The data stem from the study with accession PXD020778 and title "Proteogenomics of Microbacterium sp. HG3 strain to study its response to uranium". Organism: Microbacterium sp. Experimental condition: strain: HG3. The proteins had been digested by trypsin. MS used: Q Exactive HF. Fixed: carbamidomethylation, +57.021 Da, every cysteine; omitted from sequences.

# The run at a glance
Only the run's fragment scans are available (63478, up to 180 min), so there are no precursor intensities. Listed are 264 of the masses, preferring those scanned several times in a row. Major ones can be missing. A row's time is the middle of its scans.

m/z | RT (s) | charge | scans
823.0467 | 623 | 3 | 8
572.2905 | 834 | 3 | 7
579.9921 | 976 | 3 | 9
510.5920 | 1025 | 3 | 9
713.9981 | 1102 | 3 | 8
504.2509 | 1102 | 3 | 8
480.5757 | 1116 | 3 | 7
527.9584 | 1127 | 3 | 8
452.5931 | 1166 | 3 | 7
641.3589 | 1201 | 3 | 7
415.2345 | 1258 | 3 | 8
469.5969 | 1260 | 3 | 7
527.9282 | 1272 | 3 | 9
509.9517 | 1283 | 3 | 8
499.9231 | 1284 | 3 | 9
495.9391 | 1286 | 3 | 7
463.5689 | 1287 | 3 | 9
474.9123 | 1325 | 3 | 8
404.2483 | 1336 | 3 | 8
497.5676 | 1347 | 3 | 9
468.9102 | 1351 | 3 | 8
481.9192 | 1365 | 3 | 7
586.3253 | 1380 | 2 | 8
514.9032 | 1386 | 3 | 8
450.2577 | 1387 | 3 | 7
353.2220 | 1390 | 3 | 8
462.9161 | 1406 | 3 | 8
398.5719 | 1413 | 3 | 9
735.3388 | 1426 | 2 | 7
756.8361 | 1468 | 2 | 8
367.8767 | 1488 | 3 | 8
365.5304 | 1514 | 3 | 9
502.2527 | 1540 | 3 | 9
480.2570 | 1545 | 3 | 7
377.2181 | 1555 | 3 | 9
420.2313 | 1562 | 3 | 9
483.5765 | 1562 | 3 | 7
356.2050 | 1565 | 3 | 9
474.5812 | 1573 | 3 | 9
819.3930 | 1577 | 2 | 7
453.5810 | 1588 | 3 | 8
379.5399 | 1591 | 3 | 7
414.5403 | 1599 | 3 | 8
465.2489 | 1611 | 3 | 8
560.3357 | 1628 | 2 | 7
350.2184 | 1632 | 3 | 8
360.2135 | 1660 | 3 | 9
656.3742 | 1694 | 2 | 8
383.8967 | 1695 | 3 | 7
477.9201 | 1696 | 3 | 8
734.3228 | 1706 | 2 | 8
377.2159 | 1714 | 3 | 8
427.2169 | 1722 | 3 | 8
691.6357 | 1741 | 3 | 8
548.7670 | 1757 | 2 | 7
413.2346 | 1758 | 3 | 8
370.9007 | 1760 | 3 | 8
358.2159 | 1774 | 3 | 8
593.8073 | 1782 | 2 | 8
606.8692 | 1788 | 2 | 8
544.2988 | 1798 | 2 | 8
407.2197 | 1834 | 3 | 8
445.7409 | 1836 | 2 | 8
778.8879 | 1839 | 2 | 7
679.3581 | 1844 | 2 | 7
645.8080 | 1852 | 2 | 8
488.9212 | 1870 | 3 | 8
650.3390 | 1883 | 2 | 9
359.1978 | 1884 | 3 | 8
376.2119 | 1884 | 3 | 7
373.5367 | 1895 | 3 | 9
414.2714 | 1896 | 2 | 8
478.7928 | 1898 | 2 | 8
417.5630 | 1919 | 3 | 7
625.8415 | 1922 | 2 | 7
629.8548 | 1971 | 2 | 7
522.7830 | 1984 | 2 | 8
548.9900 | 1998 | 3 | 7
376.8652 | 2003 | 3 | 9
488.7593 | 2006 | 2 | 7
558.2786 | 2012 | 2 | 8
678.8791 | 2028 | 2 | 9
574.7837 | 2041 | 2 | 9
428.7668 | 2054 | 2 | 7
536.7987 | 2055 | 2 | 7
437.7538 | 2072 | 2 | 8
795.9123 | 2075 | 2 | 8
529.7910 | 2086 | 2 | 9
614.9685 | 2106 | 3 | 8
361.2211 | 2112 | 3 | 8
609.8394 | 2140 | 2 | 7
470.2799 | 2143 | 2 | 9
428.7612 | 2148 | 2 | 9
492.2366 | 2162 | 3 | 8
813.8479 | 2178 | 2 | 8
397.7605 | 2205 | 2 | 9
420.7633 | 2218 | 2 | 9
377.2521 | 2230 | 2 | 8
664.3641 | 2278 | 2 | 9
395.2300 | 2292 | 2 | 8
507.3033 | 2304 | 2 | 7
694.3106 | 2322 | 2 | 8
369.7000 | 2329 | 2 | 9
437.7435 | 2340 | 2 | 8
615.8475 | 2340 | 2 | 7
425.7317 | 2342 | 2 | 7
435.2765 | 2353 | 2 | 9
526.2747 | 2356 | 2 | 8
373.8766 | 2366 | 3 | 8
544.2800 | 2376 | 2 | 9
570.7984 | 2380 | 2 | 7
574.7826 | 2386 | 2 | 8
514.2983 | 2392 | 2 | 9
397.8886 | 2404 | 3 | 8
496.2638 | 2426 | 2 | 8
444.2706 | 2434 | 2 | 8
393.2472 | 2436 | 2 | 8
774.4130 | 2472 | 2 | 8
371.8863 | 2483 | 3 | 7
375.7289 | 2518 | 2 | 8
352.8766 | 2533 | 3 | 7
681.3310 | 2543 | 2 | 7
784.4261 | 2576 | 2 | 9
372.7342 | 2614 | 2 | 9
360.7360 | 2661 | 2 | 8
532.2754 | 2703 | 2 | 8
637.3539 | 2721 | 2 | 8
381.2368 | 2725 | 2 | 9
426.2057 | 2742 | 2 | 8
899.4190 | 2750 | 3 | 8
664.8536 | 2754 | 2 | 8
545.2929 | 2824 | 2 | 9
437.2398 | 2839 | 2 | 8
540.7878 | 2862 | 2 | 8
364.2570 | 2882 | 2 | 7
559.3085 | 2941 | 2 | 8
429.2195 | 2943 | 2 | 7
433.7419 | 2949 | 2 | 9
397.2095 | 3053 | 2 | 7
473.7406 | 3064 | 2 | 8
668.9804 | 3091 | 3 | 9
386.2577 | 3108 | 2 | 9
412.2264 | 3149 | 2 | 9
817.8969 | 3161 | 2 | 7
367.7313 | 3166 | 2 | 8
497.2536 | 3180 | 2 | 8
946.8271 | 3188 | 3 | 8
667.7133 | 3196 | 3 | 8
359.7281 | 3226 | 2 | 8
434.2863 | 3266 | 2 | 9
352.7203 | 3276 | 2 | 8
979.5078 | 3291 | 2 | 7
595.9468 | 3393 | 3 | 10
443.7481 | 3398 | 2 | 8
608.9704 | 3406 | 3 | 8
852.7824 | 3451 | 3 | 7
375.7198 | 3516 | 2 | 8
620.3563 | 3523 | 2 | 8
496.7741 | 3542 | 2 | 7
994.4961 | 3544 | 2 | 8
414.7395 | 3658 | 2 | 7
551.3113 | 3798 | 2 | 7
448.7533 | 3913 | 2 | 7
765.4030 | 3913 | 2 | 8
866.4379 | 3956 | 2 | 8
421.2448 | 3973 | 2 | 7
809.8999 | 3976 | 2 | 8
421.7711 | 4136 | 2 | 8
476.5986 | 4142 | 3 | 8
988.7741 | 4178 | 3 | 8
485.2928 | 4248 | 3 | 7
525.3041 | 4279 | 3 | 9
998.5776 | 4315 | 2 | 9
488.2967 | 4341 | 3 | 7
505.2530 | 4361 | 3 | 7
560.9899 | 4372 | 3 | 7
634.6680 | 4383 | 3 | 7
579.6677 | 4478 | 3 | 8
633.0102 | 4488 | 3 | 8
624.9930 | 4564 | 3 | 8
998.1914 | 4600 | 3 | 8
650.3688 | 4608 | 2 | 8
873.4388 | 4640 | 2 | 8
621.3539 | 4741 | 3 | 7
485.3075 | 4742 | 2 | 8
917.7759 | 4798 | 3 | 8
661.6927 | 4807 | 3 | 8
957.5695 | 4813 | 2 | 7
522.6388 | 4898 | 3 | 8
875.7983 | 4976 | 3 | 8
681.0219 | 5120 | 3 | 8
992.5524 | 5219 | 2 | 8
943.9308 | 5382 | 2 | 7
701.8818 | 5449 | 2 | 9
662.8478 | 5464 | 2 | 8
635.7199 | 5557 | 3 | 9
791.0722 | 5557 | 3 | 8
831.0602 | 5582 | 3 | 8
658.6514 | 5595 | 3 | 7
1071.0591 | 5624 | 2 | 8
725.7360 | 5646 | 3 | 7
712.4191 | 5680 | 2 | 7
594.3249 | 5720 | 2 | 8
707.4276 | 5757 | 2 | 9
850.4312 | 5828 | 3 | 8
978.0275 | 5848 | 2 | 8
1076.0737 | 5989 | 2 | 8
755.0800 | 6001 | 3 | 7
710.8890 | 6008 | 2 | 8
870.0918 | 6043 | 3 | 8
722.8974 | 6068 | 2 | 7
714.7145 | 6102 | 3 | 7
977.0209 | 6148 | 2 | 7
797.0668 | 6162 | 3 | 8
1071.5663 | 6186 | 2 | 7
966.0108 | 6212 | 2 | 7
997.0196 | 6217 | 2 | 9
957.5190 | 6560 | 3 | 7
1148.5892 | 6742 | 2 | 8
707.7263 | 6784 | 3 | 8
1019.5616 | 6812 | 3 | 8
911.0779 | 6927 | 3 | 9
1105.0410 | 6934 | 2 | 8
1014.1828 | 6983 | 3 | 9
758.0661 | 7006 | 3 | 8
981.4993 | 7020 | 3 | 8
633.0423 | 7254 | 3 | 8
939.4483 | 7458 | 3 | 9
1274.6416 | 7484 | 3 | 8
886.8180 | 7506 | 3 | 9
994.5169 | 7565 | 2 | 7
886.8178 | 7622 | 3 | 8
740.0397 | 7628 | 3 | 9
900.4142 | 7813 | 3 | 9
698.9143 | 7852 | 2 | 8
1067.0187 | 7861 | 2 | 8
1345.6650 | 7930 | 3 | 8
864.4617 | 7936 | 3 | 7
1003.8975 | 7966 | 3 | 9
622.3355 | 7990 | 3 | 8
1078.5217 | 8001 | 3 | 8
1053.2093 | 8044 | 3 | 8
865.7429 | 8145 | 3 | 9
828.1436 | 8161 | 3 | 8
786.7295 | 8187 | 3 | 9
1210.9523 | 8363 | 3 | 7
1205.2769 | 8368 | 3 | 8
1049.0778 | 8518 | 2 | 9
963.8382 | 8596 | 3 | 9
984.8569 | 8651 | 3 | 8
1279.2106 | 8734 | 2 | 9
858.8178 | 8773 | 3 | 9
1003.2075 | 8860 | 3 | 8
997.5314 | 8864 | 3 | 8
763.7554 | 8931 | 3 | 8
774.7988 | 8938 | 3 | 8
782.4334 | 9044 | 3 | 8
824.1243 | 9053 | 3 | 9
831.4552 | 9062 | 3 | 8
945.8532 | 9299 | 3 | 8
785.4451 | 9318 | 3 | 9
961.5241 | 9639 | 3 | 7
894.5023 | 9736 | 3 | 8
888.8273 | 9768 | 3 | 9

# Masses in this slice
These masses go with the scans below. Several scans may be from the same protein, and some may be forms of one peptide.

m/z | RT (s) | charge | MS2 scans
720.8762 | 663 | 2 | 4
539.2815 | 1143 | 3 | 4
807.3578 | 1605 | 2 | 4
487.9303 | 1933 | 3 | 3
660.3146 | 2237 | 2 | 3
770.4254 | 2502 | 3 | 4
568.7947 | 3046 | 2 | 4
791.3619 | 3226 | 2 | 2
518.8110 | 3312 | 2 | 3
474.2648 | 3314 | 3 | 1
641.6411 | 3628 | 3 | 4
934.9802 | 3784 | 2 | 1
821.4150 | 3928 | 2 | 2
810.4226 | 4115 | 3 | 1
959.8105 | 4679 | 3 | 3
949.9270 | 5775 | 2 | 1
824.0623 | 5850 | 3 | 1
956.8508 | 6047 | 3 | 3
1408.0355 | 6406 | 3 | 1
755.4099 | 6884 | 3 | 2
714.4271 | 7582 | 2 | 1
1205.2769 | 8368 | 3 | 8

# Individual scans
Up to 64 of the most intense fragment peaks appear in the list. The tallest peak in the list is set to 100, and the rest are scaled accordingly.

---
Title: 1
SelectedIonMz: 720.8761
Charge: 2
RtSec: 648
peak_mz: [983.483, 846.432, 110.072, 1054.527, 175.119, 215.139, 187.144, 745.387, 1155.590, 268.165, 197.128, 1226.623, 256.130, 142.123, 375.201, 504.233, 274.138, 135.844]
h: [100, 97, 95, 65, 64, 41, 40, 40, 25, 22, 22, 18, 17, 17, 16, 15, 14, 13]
Annotation:
175.12: y1
375.20: y3
504.23: y4
745.39: y6
846.43: y7
983.48: y8
1054.53: y9
1155.59: y10
1226.62: y11
215.14: b2
197.13: b2-H2O
268.17: b3-H2O
187.14: a2
256.13: int TAT-H2O
274.14: int TAT
110.07: Imm-H
Likeliest peptide: ITATAHTQIEAER
ID confidence: 0.99

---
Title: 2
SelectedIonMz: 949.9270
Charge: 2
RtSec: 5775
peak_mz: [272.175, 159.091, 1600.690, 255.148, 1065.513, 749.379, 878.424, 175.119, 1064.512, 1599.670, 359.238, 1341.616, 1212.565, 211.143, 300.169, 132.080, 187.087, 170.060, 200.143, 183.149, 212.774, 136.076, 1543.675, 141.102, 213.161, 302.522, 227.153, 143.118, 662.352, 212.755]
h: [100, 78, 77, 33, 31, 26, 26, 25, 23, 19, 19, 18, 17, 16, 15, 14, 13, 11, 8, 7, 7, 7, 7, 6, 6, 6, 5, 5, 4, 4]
Annotation:
175.12: y1
359.24: y3
662.35: y6
749.38: y7
878.42: y8
1064.51: y9
1599.67: y14
300.17: b2
272.18: a2
159.09: Imm-W
Likeliest peptide: WIGSDEFWESSTDALR
ID confidence: 0.90

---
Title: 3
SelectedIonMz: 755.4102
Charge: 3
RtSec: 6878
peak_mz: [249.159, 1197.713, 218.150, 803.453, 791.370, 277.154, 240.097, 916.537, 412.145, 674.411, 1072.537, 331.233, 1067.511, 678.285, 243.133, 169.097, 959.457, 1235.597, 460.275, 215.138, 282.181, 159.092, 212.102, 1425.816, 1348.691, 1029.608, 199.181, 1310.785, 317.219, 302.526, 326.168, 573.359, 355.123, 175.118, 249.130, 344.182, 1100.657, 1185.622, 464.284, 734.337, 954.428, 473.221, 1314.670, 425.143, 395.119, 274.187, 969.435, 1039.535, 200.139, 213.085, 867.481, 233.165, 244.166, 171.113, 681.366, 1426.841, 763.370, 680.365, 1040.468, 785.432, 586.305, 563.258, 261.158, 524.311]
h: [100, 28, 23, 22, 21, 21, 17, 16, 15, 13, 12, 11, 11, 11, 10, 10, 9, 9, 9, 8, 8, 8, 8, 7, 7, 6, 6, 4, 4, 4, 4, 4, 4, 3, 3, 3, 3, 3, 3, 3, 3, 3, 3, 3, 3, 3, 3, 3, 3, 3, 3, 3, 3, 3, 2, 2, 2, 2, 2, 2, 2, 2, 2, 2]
Annotation:
218.15: y2
331.23: y3
460.28: y4
573.36: y5
674.41: y6
803.45: y7
916.54: y8
1029.61: y9
1100.66: y10
1197.71: y11
1310.79: y12
1425.82: y13
277.15: b2
954.43: b9
1067.51: b10
1235.60: b12
1348.69: b13
200.14: y2-H2O
785.43: y7-H2O
249.16: a2
169.10: int PA
171.11: int LG
215.14: int TL
243.13: int LE
282.18: int LPA
326.17: int DLP
344.18: int LET
425.14: int DGHD
473.22: int ETLE
Likeliest peptide: YLGPVDGHDLPALLETLELAK
ID confidence: 0.99

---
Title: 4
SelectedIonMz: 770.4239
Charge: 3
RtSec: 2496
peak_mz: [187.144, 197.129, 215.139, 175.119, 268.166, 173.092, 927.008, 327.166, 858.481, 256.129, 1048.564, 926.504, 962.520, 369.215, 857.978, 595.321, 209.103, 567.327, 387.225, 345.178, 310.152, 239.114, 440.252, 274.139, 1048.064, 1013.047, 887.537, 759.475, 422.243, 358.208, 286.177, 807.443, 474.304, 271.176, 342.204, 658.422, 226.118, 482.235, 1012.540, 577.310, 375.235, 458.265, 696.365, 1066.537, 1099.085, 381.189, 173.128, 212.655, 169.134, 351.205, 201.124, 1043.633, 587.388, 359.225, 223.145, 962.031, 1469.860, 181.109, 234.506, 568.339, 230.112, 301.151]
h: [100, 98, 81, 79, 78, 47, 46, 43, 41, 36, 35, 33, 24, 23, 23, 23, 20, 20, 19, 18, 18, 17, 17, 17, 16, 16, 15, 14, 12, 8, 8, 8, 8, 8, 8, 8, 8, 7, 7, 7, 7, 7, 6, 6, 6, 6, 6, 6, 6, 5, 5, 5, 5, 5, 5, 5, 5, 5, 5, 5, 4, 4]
Annotation:
175.12: y1
375.24: y3
474.30: y4
587.39: y5
658.42: y6
759.48: y7
887.54: y8
1043.63: y9
807.44: y14++
857.98: y15++
926.50: y16++
962.03: y17++
1012.54: y18++
1048.06: y19++
215.14: b2
286.18: b3
387.23: b4
458.27: b5
595.32: b6
696.37: b7
1066.54: b10
271.18: y2-NH3
358.21: y3-NH3
197.13: b2-H2O
268.17: b3-H2O
369.22: b4-H2O
440.25: b5-H2O
577.31: b6-H2O
187.14: a2
567.33: a6
173.09: int TA
173.13: int SL-CO
181.11: int AH-CO
201.12: int SL
209.10: int AH
230.11: int TQ
239.11: int HT
256.13: int TAT-H2O
274.14: int TAT
301.15: int QTA
310.15: int TAH
345.18: int TATA
381.19: int ATAH
858.48: y15++ isotope
927.01: y16++ isotope
1013.05: y18++ isotope
1048.56: y19++ isotope
Likeliest peptide: ITATAHTQIEAERQTALVSLR
ID confidence: 0.99

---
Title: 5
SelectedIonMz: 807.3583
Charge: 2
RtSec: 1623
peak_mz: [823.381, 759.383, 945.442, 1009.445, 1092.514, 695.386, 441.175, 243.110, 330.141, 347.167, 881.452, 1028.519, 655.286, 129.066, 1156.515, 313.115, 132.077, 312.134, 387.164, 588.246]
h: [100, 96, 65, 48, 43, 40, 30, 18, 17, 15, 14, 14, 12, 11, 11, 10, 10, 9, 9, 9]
Annotation:
655.29: y5
823.38: y7
1009.45: y9
1156.52: y10
129.07: b2
330.14: b4
759.38: y7-CH4SO
945.44: y9-CH4SO
1092.51: y10-CH4SO
312.13: b4-H2O
313.12: b4-NH3
441.18: b5-NH3
588.25: b6-NH3
243.11: int NQ
387.16: int GSNQ
Likeliest peptide: AGSNQFGEPASVM[Oxidation]M[Oxidation]R
ID confidence: 0.90

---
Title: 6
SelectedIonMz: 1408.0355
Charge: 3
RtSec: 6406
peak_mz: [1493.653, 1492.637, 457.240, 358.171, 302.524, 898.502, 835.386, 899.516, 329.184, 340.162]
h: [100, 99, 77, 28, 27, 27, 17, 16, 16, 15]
Annotation:
835.39: y7
1492.64: y13
329.18: b4
457.24: b6
898.50: b10
1493.65: y13 isotope
Likeliest peptide: AAVSGAISQLVGLEVVEVNVEVNDVHVPSDDKDEEESRVS picked at isotope +2
ID confidence: 0.45
Also possible: AAVSGAISQLVGLEVVEVNVEVN[Deamidated]DVHVPSDDKDEEESRVS picked at isotope +1, probability 0.05; AAVSGAISQLVGLEVVEVN[Deamidated]VEVNDVHVPSDDKDEEESRVS picked at isotope +1, probability 0.05
The extra dalton could be deamidation or an isotope peak.

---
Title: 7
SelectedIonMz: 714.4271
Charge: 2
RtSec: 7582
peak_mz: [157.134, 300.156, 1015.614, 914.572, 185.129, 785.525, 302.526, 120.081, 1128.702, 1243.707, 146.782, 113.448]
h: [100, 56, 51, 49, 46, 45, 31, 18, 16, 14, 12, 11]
Annotation:
785.53: y7
914.57: y8
1015.61: y9
1128.70: y10
185.13: b2
300.16: b3
157.13: a2
Likeliest peptide: AIDLTEALLLLSR
ID confidence: 0.90

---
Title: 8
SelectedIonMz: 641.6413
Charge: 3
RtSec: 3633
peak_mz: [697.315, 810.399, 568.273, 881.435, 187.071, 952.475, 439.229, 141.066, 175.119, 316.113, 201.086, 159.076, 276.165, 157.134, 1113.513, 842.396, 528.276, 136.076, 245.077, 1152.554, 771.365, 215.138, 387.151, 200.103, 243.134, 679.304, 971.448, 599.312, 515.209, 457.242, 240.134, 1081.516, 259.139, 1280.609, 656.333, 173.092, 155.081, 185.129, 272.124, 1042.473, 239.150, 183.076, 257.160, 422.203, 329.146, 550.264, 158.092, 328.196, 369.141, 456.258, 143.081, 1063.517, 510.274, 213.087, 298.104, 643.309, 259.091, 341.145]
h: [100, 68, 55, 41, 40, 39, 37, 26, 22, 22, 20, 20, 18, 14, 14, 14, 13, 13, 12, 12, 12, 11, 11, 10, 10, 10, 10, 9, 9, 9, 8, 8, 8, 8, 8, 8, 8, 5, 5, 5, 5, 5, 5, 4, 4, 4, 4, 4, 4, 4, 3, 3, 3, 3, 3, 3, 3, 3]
Annotation:
175.12: y1
276.17: y2
439.23: y3
568.27: y4
697.32: y5
810.40: y6
881.44: y7
952.48: y8
1081.52: y9
1152.55: y10
1280.61: y11
187.07: b2
316.11: b3
387.15: b4
515.21: b5
643.31: b6
771.37: b7
842.40: b8
971.45: b9
1042.47: b10
1113.51: b11
158.09: y1-NH3
259.14: y2-NH3
422.20: y3-NH3
550.26: y4-H2O
679.30: y5-H2O
1063.52: y9-H2O
298.10: b3-H2O
369.14: b4-H2O
159.08: a2
143.08: int AA
157.13: int AL-CO
173.09: int EA-CO
183.08: int EA-H2O
185.13: int AL
200.10: int AQ
201.09: int EA
215.14: int LE-CO
243.13: int LE
245.08: int DE
257.16: int QK
259.09: int EE
272.12: int AEA
328.20: int AQK
329.15: int EAQ
456.26: int AQKQ
457.24: int EAQK
136.08: Imm-Y
Likeliest peptide: ADEAQKQAEAALEEYTR
ID confidence: 0.99

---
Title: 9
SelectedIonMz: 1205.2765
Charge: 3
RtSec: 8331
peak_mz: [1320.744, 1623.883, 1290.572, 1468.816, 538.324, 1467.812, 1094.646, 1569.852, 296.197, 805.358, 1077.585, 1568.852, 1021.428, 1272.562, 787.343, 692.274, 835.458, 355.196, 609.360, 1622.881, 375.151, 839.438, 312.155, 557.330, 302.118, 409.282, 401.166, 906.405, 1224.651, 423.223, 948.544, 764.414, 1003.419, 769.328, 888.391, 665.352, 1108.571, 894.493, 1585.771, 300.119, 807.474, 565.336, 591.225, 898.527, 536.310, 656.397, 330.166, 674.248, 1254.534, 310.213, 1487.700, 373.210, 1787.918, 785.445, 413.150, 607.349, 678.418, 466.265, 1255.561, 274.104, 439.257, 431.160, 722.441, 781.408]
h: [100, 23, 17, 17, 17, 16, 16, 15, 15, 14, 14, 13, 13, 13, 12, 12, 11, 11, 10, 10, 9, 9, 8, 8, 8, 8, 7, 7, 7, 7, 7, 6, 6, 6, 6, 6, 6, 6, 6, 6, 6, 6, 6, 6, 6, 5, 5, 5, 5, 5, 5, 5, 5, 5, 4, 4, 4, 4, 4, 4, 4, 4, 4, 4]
Annotation:
373.21: y3
557.33: y5
656.40: y6
785.45: y7
898.53: y8
1094.65: y10
1320.74: y12
1467.81: y13
1568.85: y14
591.23: b6
692.27: b7
805.36: b8
906.41: b9
1021.43: b10
1290.57: b13
1585.77: b16
355.20: y3-H2O
300.12: b3-H2O
401.17: b4-H2O
787.34: b8-H2O
888.39: b9-H2O
1003.42: b10-H2O
1272.56: b13-H2O
274.10: int TGD
296.20: int PVV
310.21: int PVI
312.16: int DTL-H2O
330.17: int DTL
375.15: int TTGD
409.28: int PVVL
423.22: int PEPV
439.26: int EPVI
466.27: int PTAPV
536.31: int PEPVI
538.32: int PVVLE
565.34: int PTAPVV
609.36: int PVIEVA
665.35: int PEPVIE
1468.82: y13 isotope
1569.85: y14 isotope
Likeliest peptide: DTTTGDTLTDPTAPVVLESMTFPEPVIEVAIEPK
ID confidence: 0.90

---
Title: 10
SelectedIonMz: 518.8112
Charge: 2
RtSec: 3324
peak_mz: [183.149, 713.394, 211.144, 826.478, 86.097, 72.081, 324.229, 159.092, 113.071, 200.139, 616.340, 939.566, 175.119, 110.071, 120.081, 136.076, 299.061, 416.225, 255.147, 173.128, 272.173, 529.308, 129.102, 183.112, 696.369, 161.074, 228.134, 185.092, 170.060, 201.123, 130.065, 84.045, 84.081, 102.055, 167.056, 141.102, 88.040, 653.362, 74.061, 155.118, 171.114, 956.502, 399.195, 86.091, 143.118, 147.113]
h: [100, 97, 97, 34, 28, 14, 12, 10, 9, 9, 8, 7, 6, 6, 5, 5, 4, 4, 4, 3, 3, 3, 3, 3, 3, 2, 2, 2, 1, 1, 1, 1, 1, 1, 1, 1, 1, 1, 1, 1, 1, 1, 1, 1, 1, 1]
Annotation:
175.12: y1
272.17: y2
416.23: y4
529.31: y5
616.34: y6
713.39: y7
826.48: y8
939.57: y9
211.14: b2
324.23: b3
255.15: y2-NH3
399.20: y4-NH3
696.37: y7-NH3
183.15: a2
173.13: int SI-CO
183.11: int SI-H2O
185.09: int PS
201.12: int SI
86.10: Imm-L/I
Likeliest peptide: PILPSISGPR
ID confidence: 0.99

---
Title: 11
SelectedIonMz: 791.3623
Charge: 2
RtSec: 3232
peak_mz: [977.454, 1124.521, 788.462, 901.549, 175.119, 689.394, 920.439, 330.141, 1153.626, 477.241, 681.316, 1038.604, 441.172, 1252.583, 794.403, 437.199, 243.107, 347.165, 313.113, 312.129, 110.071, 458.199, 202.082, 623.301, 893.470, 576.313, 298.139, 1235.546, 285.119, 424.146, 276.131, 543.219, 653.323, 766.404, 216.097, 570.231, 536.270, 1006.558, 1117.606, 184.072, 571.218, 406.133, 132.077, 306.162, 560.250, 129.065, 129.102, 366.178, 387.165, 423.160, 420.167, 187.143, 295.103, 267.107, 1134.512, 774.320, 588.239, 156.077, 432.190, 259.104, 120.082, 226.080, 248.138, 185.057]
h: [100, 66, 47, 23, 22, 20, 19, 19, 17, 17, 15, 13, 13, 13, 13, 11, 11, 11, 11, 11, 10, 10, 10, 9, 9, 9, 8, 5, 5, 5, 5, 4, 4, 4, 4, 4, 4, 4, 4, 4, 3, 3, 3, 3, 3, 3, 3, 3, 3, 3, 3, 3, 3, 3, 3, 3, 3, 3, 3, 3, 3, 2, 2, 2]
Relative to scan 5, this peptide measures about 31.99 Da lighter. Shared peaks include that scan's b2 and b4. Moved by the same mass: that scan's y5 to 623.30, y9 to 977.45, y10 to 1124.52.
Annotation:
175.12: y1
306.16: y2
437.20: y3
536.27: y4
623.30: y5
920.44: y8
977.45: y9
1124.52: y10
1252.58: y11
129.07: b2
216.10: b3
330.14: b4
458.20: b5
420.17: y3-NH3
1235.55: y11-NH3
312.13: b4-H2O
313.11: b4-NH3
441.17: b5-NH3
588.24: b6-NH3
184.07: int SN-H2O
202.08: int SN
243.11: int NQ
259.10: int GSN
298.14: int EPA
387.17: int GSNQ
120.08: Imm-F
Likeliest peptide: AGSNQFGEPASVMMR
ID confidence: 0.99
Looks chimeric with: VSEIDHIVLVGGSTR (2+), giving y5 477.24, y6 576.31, b6 681.32, y7 689.39, y8 788.46, b7 794.40, b8 893.47, y9 901.55, b9 1006.56, y10 1038.60, y11 1153.63

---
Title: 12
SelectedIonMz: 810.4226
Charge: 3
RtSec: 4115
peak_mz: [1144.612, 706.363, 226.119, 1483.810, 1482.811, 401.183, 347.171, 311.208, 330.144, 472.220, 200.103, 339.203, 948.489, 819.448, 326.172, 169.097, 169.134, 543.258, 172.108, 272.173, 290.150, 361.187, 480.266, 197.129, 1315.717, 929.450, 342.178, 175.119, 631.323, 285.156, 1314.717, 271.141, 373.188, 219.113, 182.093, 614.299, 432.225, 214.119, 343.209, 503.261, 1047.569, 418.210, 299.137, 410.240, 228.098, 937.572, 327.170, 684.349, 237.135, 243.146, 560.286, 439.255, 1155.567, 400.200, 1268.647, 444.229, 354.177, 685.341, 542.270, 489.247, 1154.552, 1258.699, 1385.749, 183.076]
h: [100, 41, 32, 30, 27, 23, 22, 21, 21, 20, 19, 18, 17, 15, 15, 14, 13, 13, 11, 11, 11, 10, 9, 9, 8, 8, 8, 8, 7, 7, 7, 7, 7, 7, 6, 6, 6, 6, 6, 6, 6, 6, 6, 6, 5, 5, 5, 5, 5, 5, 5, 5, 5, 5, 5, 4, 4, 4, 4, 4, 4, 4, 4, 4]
Annotation:
175.12: y1
272.17: y2
343.21: y3
172.11: y3++
480.27: y4
706.36: y6
819.45: y7
948.49: y8
1047.57: y9
1144.61: y10
1314.72: y12
1385.75: y13
1482.81: y14
200.10: b2
347.17: b3
418.21: b4
489.25: b5
560.29: b6
631.32: b7
182.09: b2-H2O
183.08: b2-NH3
330.14: b3-NH3
400.20: b4-H2O
401.18: b4-NH3
472.22: b5-NH3
542.27: b6-H2O
543.26: b6-NH3
614.30: b7-NH3
684.35: b8-H2O
929.45: b11-H2O
1154.55: b14-H2O
169.10: int AP
169.13: int PV-CO
197.13: int PV
214.12: int AAA
219.11: int AF
226.12: int PAG
285.16: int AAAA
290.15: int AFA
326.17: int PVE
339.20: int PAGL
361.19: int AFAA
439.26: int LPVE
1315.72: y12 isotope
1483.81: y14 isotope
Likeliest peptide: QAFAAAAASSAPAGLPVELPEHAPR
ID confidence: 0.99

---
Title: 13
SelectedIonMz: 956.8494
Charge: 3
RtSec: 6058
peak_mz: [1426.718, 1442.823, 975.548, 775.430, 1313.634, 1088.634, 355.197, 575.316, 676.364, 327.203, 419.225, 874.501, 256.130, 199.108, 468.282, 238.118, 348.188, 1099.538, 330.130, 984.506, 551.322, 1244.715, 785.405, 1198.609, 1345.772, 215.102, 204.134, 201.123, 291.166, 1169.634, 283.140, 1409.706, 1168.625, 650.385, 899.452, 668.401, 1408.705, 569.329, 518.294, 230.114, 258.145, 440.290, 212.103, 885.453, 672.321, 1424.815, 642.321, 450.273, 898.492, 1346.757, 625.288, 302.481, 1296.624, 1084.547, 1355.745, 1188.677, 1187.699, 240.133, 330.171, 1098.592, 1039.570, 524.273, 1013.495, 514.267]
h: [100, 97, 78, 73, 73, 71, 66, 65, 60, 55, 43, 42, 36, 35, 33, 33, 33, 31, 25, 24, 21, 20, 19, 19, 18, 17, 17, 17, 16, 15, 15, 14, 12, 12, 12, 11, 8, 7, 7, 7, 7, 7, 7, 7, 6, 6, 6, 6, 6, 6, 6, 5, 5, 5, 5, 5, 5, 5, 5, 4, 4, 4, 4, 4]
Annotation:
204.13: y2
291.17: y3
348.19: y4
419.23: y5
518.29: y6
575.32: y7
676.36: y8
775.43: y9
874.50: y10
975.55: y11
1088.63: y12
1187.70: y13
1244.72: y14
1345.77: y15
1442.82: y16
230.11: b3
642.32: b7
984.51: b10
1099.54: b11
1198.61: b12
1313.63: b13
1426.72: b14
330.17: y8-NH3++
1424.82: y16-H2O
212.10: b3-H2O
283.14: b4-H2O
1408.71: b14-H2O
199.11: int PT
201.12: int TV
215.10: int DV
238.12: int PTG-H2O
240.13: int TGV-H2O
256.13: int PTG
258.15: int TGV
330.13: int DVD
355.20: int PTGV
468.28: int PTGVL
569.33: int PTGVLT
Likeliest peptide: GATANNLKDVDVDIPTGVLTVVTGVAGSGK
ID confidence: 0.99

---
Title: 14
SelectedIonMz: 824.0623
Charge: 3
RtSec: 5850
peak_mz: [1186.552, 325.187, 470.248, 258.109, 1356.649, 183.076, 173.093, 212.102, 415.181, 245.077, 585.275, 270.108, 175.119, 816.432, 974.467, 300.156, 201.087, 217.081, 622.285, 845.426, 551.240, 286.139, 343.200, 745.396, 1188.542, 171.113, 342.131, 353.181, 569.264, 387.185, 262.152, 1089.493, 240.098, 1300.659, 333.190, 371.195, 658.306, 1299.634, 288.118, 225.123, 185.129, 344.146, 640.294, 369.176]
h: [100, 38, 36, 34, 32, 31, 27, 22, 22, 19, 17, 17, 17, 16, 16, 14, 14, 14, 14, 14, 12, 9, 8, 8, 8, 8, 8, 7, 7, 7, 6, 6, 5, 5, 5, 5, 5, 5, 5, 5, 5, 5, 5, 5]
Annotation:
175.12: y1
262.15: y2
333.19: y3
470.25: y4
585.28: y5
845.43: y7
974.47: y8
1089.49: y9
1186.55: y10
1299.63: y11
1356.65: y12
201.09: b2
258.11: b3
371.20: b4
658.31: b7
183.08: b2-H2O
240.10: b3-H2O
353.18: b4-H2O
569.26: b6-H2O
640.29: b7-H2O
173.09: a2
343.20: a4
171.11: int GI
217.08: int DT
245.08: int DE
270.11: int DTA-H2O
286.14: int GID
288.12: int DTA
300.16: int ELG
342.13: int PDE
344.15: int VDE
387.19: int GIDT
415.18: int AVDE
Likeliest peptide: EAGIDTAVDELGLPDEFIDHASR
ID confidence: 0.99

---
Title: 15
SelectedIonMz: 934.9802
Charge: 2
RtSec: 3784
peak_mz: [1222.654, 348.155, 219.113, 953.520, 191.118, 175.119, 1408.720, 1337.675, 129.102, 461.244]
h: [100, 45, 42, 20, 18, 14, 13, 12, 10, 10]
Annotation:
175.12: y1
953.52: y8
1222.65: y11
1337.68: y12
1408.72: y13
219.11: b2
348.16: b3
461.24: b4
191.12: a2
Likeliest peptide: FAELADPTAHVSNVLER
ID confidence: 0.90

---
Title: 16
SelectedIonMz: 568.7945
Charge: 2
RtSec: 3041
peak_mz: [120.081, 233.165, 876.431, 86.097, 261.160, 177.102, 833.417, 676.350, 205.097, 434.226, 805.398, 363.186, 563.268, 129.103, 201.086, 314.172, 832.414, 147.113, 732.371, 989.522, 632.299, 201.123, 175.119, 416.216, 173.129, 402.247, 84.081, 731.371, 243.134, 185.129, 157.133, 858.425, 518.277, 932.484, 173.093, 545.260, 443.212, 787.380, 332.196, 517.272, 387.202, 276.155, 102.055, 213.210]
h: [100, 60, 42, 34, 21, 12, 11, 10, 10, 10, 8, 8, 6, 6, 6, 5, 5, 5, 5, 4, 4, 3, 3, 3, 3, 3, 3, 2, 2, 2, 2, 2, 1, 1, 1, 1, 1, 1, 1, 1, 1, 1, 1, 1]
Annotation:
147.11: y1
276.16: y2
363.19: y3
434.23: y4
563.27: y5
676.35: y6
805.40: y7
876.43: y8
989.52: y9
261.16: b2
332.20: b3
129.10: y1-H2O
416.22: y4-H2O
545.26: y5-H2O
787.38: y7-H2O
858.43: y8-H2O
233.17: a2
157.13: int LA-CO
173.09: int AE-CO
185.13: int LA
201.09: int AE
243.13: int EL
314.17: int LAE
443.21: int AELE
84.08: Imm-K-NH3
86.10: Imm-L/I
102.06: Imm-E
120.08: Imm-F
Likeliest peptide: FLAELEASEK
ID confidence: 0.99

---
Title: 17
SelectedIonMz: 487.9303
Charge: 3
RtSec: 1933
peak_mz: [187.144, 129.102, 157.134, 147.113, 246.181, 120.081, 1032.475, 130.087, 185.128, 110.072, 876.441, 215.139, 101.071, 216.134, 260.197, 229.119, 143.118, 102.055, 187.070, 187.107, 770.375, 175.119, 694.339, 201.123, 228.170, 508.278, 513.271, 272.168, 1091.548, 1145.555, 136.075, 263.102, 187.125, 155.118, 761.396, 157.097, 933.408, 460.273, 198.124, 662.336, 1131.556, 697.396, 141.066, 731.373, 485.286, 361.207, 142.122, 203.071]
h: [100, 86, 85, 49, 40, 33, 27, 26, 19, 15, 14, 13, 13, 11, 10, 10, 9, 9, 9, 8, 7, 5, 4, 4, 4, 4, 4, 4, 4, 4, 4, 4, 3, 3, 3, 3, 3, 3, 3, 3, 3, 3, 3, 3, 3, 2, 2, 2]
Annotation:
147.11: y1
260.20: y2
460.27: y4
662.34: y6
761.40: y7
876.44: y8
1091.55: y10
215.14: b2
129.10: y1-H2O
130.09: y1-NH3
187.14: a2
102.06: Imm-E
Likeliest peptide: TLGVSKDVSDAELK
ID confidence: 0.98
Looks chimeric with: ALVREQAGEFDVK (3+), giving b2 185.13, y2 246.18, y3 361.21, y4 508.28, y6 694.34, b6 697.40

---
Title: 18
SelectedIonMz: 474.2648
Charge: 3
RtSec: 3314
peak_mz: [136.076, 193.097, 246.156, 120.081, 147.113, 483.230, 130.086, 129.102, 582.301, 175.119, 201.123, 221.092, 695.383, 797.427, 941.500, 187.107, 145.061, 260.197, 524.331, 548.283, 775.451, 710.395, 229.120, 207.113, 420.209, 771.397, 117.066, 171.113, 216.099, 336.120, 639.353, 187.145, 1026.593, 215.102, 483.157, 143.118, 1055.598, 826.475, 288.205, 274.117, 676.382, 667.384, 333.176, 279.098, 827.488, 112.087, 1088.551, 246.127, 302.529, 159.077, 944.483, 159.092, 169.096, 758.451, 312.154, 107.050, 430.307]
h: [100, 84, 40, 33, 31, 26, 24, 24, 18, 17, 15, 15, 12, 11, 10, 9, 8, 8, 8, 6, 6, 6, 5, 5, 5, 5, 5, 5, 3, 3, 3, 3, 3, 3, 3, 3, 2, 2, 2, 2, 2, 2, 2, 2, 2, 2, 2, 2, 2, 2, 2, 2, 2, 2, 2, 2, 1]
Annotation:
147.11: y1
260.20: y2
430.31: y4
758.45: y7
221.09: b2
336.12: b3
129.10: y1-H2O
130.09: y1-NH3
193.10: a2
143.12: int LG-CO
171.11: int LG
187.11: int DV-CO
201.12: int DL-CO
215.10: int DV
229.12: int DL
279.10: int YD
112.09: Imm-R-NH3
136.08: Imm-Y
Likeliest peptide: GYDLTLGRDVAIK
ID confidence: 0.99

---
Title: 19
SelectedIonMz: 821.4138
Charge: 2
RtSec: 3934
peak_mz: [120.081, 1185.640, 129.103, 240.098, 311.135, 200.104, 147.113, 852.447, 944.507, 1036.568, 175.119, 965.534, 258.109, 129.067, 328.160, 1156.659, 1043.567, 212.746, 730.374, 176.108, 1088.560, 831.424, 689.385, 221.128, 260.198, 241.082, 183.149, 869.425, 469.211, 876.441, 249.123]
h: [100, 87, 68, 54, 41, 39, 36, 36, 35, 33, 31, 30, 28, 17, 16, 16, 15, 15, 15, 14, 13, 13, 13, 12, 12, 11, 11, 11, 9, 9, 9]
Annotation:
147.11: y1
260.20: y2
689.39: y6
852.45: y7
965.53: y8
1036.57: y9
249.12: b2
129.10: y1-H2O
221.13: a2
120.08: Imm-F
Likeliest peptide: FTNNEALYSNLDIK
ID confidence: 0.99

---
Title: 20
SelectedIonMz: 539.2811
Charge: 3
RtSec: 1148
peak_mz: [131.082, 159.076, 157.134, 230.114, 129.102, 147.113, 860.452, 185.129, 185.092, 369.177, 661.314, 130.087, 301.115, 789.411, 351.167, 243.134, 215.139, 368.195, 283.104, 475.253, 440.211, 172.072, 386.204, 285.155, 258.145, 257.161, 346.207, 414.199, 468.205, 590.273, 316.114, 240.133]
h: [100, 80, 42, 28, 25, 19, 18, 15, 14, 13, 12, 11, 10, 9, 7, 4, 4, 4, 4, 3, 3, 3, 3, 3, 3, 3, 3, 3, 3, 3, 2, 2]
Annotation:
147.11: y1
346.21: y3
475.25: y4
590.27: y5
661.31: y6
789.41: y7
860.45: y8
159.08: b2
230.11: b3
129.10: y1-H2O
130.09: y1-NH3
257.16: y2-H2O
258.15: y2-NH3
386.20: y7-H2O++
131.08: a2
157.13: int AI-CO
172.07: int GN
185.13: int AI
215.14: int IE-CO
243.13: int IE
283.10: int EGN-H2O
285.16: int GNI
301.12: int EGN
316.11: int ADE
414.20: int IEGN
Likeliest peptide: SAAIEGNIAKADEAQK
ID confidence: 0.99

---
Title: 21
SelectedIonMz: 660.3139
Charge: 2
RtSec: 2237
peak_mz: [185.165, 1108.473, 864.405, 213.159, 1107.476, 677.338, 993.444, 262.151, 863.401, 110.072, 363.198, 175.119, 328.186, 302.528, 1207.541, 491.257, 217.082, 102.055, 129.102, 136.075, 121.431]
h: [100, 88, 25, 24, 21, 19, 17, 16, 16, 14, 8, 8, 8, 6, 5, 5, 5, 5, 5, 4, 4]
Annotation:
175.12: y1
262.15: y2
363.20: y3
491.26: y4
677.34: y5
863.40: y7
1107.48: y9
213.16: b2
328.19: b3
185.17: a2
102.06: Imm-E
Likeliest peptide: LVDEGEWQTSR
ID confidence: 0.99

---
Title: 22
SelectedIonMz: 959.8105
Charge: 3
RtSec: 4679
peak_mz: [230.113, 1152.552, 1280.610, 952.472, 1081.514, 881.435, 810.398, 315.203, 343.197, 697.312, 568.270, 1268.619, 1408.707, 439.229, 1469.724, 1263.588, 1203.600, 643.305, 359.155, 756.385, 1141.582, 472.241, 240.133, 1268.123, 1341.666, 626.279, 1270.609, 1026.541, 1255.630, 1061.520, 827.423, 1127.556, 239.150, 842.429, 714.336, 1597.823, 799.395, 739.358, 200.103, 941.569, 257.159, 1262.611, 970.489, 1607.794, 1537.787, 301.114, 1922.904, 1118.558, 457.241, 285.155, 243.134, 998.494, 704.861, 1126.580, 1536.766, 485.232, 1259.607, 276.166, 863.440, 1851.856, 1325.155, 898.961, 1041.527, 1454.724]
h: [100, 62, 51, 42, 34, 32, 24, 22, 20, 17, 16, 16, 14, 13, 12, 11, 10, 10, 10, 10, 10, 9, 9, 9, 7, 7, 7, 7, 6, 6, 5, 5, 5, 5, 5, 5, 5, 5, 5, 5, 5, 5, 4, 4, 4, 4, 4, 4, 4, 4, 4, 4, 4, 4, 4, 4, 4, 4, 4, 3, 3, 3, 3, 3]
Relative to scan 8, the neutral mass is about 954.51 Da heavier. Recurring here: scan 8's y4, y5, y6, y7, y8, y9, y10 and y11. Shifted by that mass: that scan's b2 to 1141.58 (b12 here), b3 to 1270.61 (b13 here), b4 to 1341.67 (b14 here), b5 to 1469.72 (b15 here), b6 to 1597.82 (b16 here).
Annotation:
276.17: y2
439.23: y3
568.27: y4
697.31: y5
810.40: y6
881.44: y7
952.47: y8
1081.51: y9
1152.55: y10
1280.61: y11
1408.71: y12
704.86: y12++
1536.77: y13
1607.79: y14
1851.86: y16
1922.90: y17
1061.52: y19++
1203.60: y22++
1268.12: y23++
230.11: b3
343.20: b4
472.24: b5
643.31: b7
756.39: b8
827.42: b9
1141.58: b12
1270.61: b13
1341.67: b14
1469.72: b15
1597.82: b16
863.44: b17++
898.96: b18++
1262.61: y11-H2O
1263.59: y11-NH3
1259.61: y23-NH3++
626.28: b7-NH3
739.36: b8-NH3
315.20: a4
200.10: int AQ
243.13: int IE
257.16: int QK
285.16: int GNI
301.11: int EGN
457.24: int EAQK
1268.62: y23++ isotope
Likeliest peptide: SAAIEGNIAKADEAQKQAEAALEEYTR
ID confidence: 0.99

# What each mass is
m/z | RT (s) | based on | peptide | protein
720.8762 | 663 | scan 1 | ITATAHTQIEAER | F0F1 ATP synthase subunit B (A0ACD4B1V9)
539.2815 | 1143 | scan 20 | SAAIEGNIAKADEAQK | F0F1 ATP synthase subunit B (A0ACD4B1V9)
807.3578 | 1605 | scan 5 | AGSNQFGEPASVM[Oxidation]M[Oxidation]R | -
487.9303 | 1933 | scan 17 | TLGVSKDVSDAELK | -
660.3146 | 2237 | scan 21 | LVDEGEWQTSR | -
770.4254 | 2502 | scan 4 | ITATAHTQIEAERQTALVSLR | F0F1 ATP synthase subunit B (A0ACD4B1V9)
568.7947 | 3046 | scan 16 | FLAELEASEK | F0F1 ATP synthase subunit B (A0ACD4B1V9)
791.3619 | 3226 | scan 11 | AGSNQFGEPASVMMR | -
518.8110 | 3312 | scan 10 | PILPSISGPR | dxs
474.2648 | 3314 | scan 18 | GYDLTLGRDVAIK | -
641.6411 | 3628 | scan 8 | ADEAQKQAEAALEEYTR | F0F1 ATP synthase subunit B (A0ACD4B1V9)
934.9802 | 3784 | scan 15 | FAELADPTAHVSNVLER | -
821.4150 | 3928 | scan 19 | FTNNEALYSNLDIK | dxs
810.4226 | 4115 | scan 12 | QAFAAAAASSAPAGLPVELPEHAPR | -
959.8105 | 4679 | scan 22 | SAAIEGNIAKADEAQKQAEAALEEYTR | F0F1 ATP synthase subunit B (A0ACD4B1V9)
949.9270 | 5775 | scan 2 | WIGSDEFWESSTDALR | -
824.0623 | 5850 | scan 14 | EAGIDTAVDELGLPDEFIDHASR | dxs
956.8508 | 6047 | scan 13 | GATANNLKDVDVDIPTGVLTVVTGVAGSGK | -
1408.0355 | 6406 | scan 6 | AAVSGAISQLVGLEVVEVNVEVNDVHVPSDDKDEEESRVS picked at isotope +2 (only a guess) | -
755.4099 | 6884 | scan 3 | YLGPVDGHDLPALLETLELAK | dxs
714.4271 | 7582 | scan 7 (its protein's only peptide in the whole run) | AIDLTEALLLLSR | HAMP domain-containing histidine kinase (A0ACD4B6X3) (rests on one peptide)
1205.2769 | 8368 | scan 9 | DTTTGDTLTDPTAPVVLESMTFPEPVIEVAIEPK | -

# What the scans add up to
- Scans 1, 4, 8, 16, 20 and 22: 6 peptides of F0F1 ATP synthase subunit B (NMQ05_10740, A0ACD4B1V9, Microbacterium maritypicum). These scans cover residues 56-82, 120-140 and 172-181 of its 184 residues.
- Scans 3, 10, 14 and 19: 4 peptides of 1-deoxy-D-xylulose-5-phosphate synthase (dxs, A0AAD3X5I3, Microbacterium maritypicum). These scans cover residues 2-11, 235-269 and 577-599 of its 646 residues.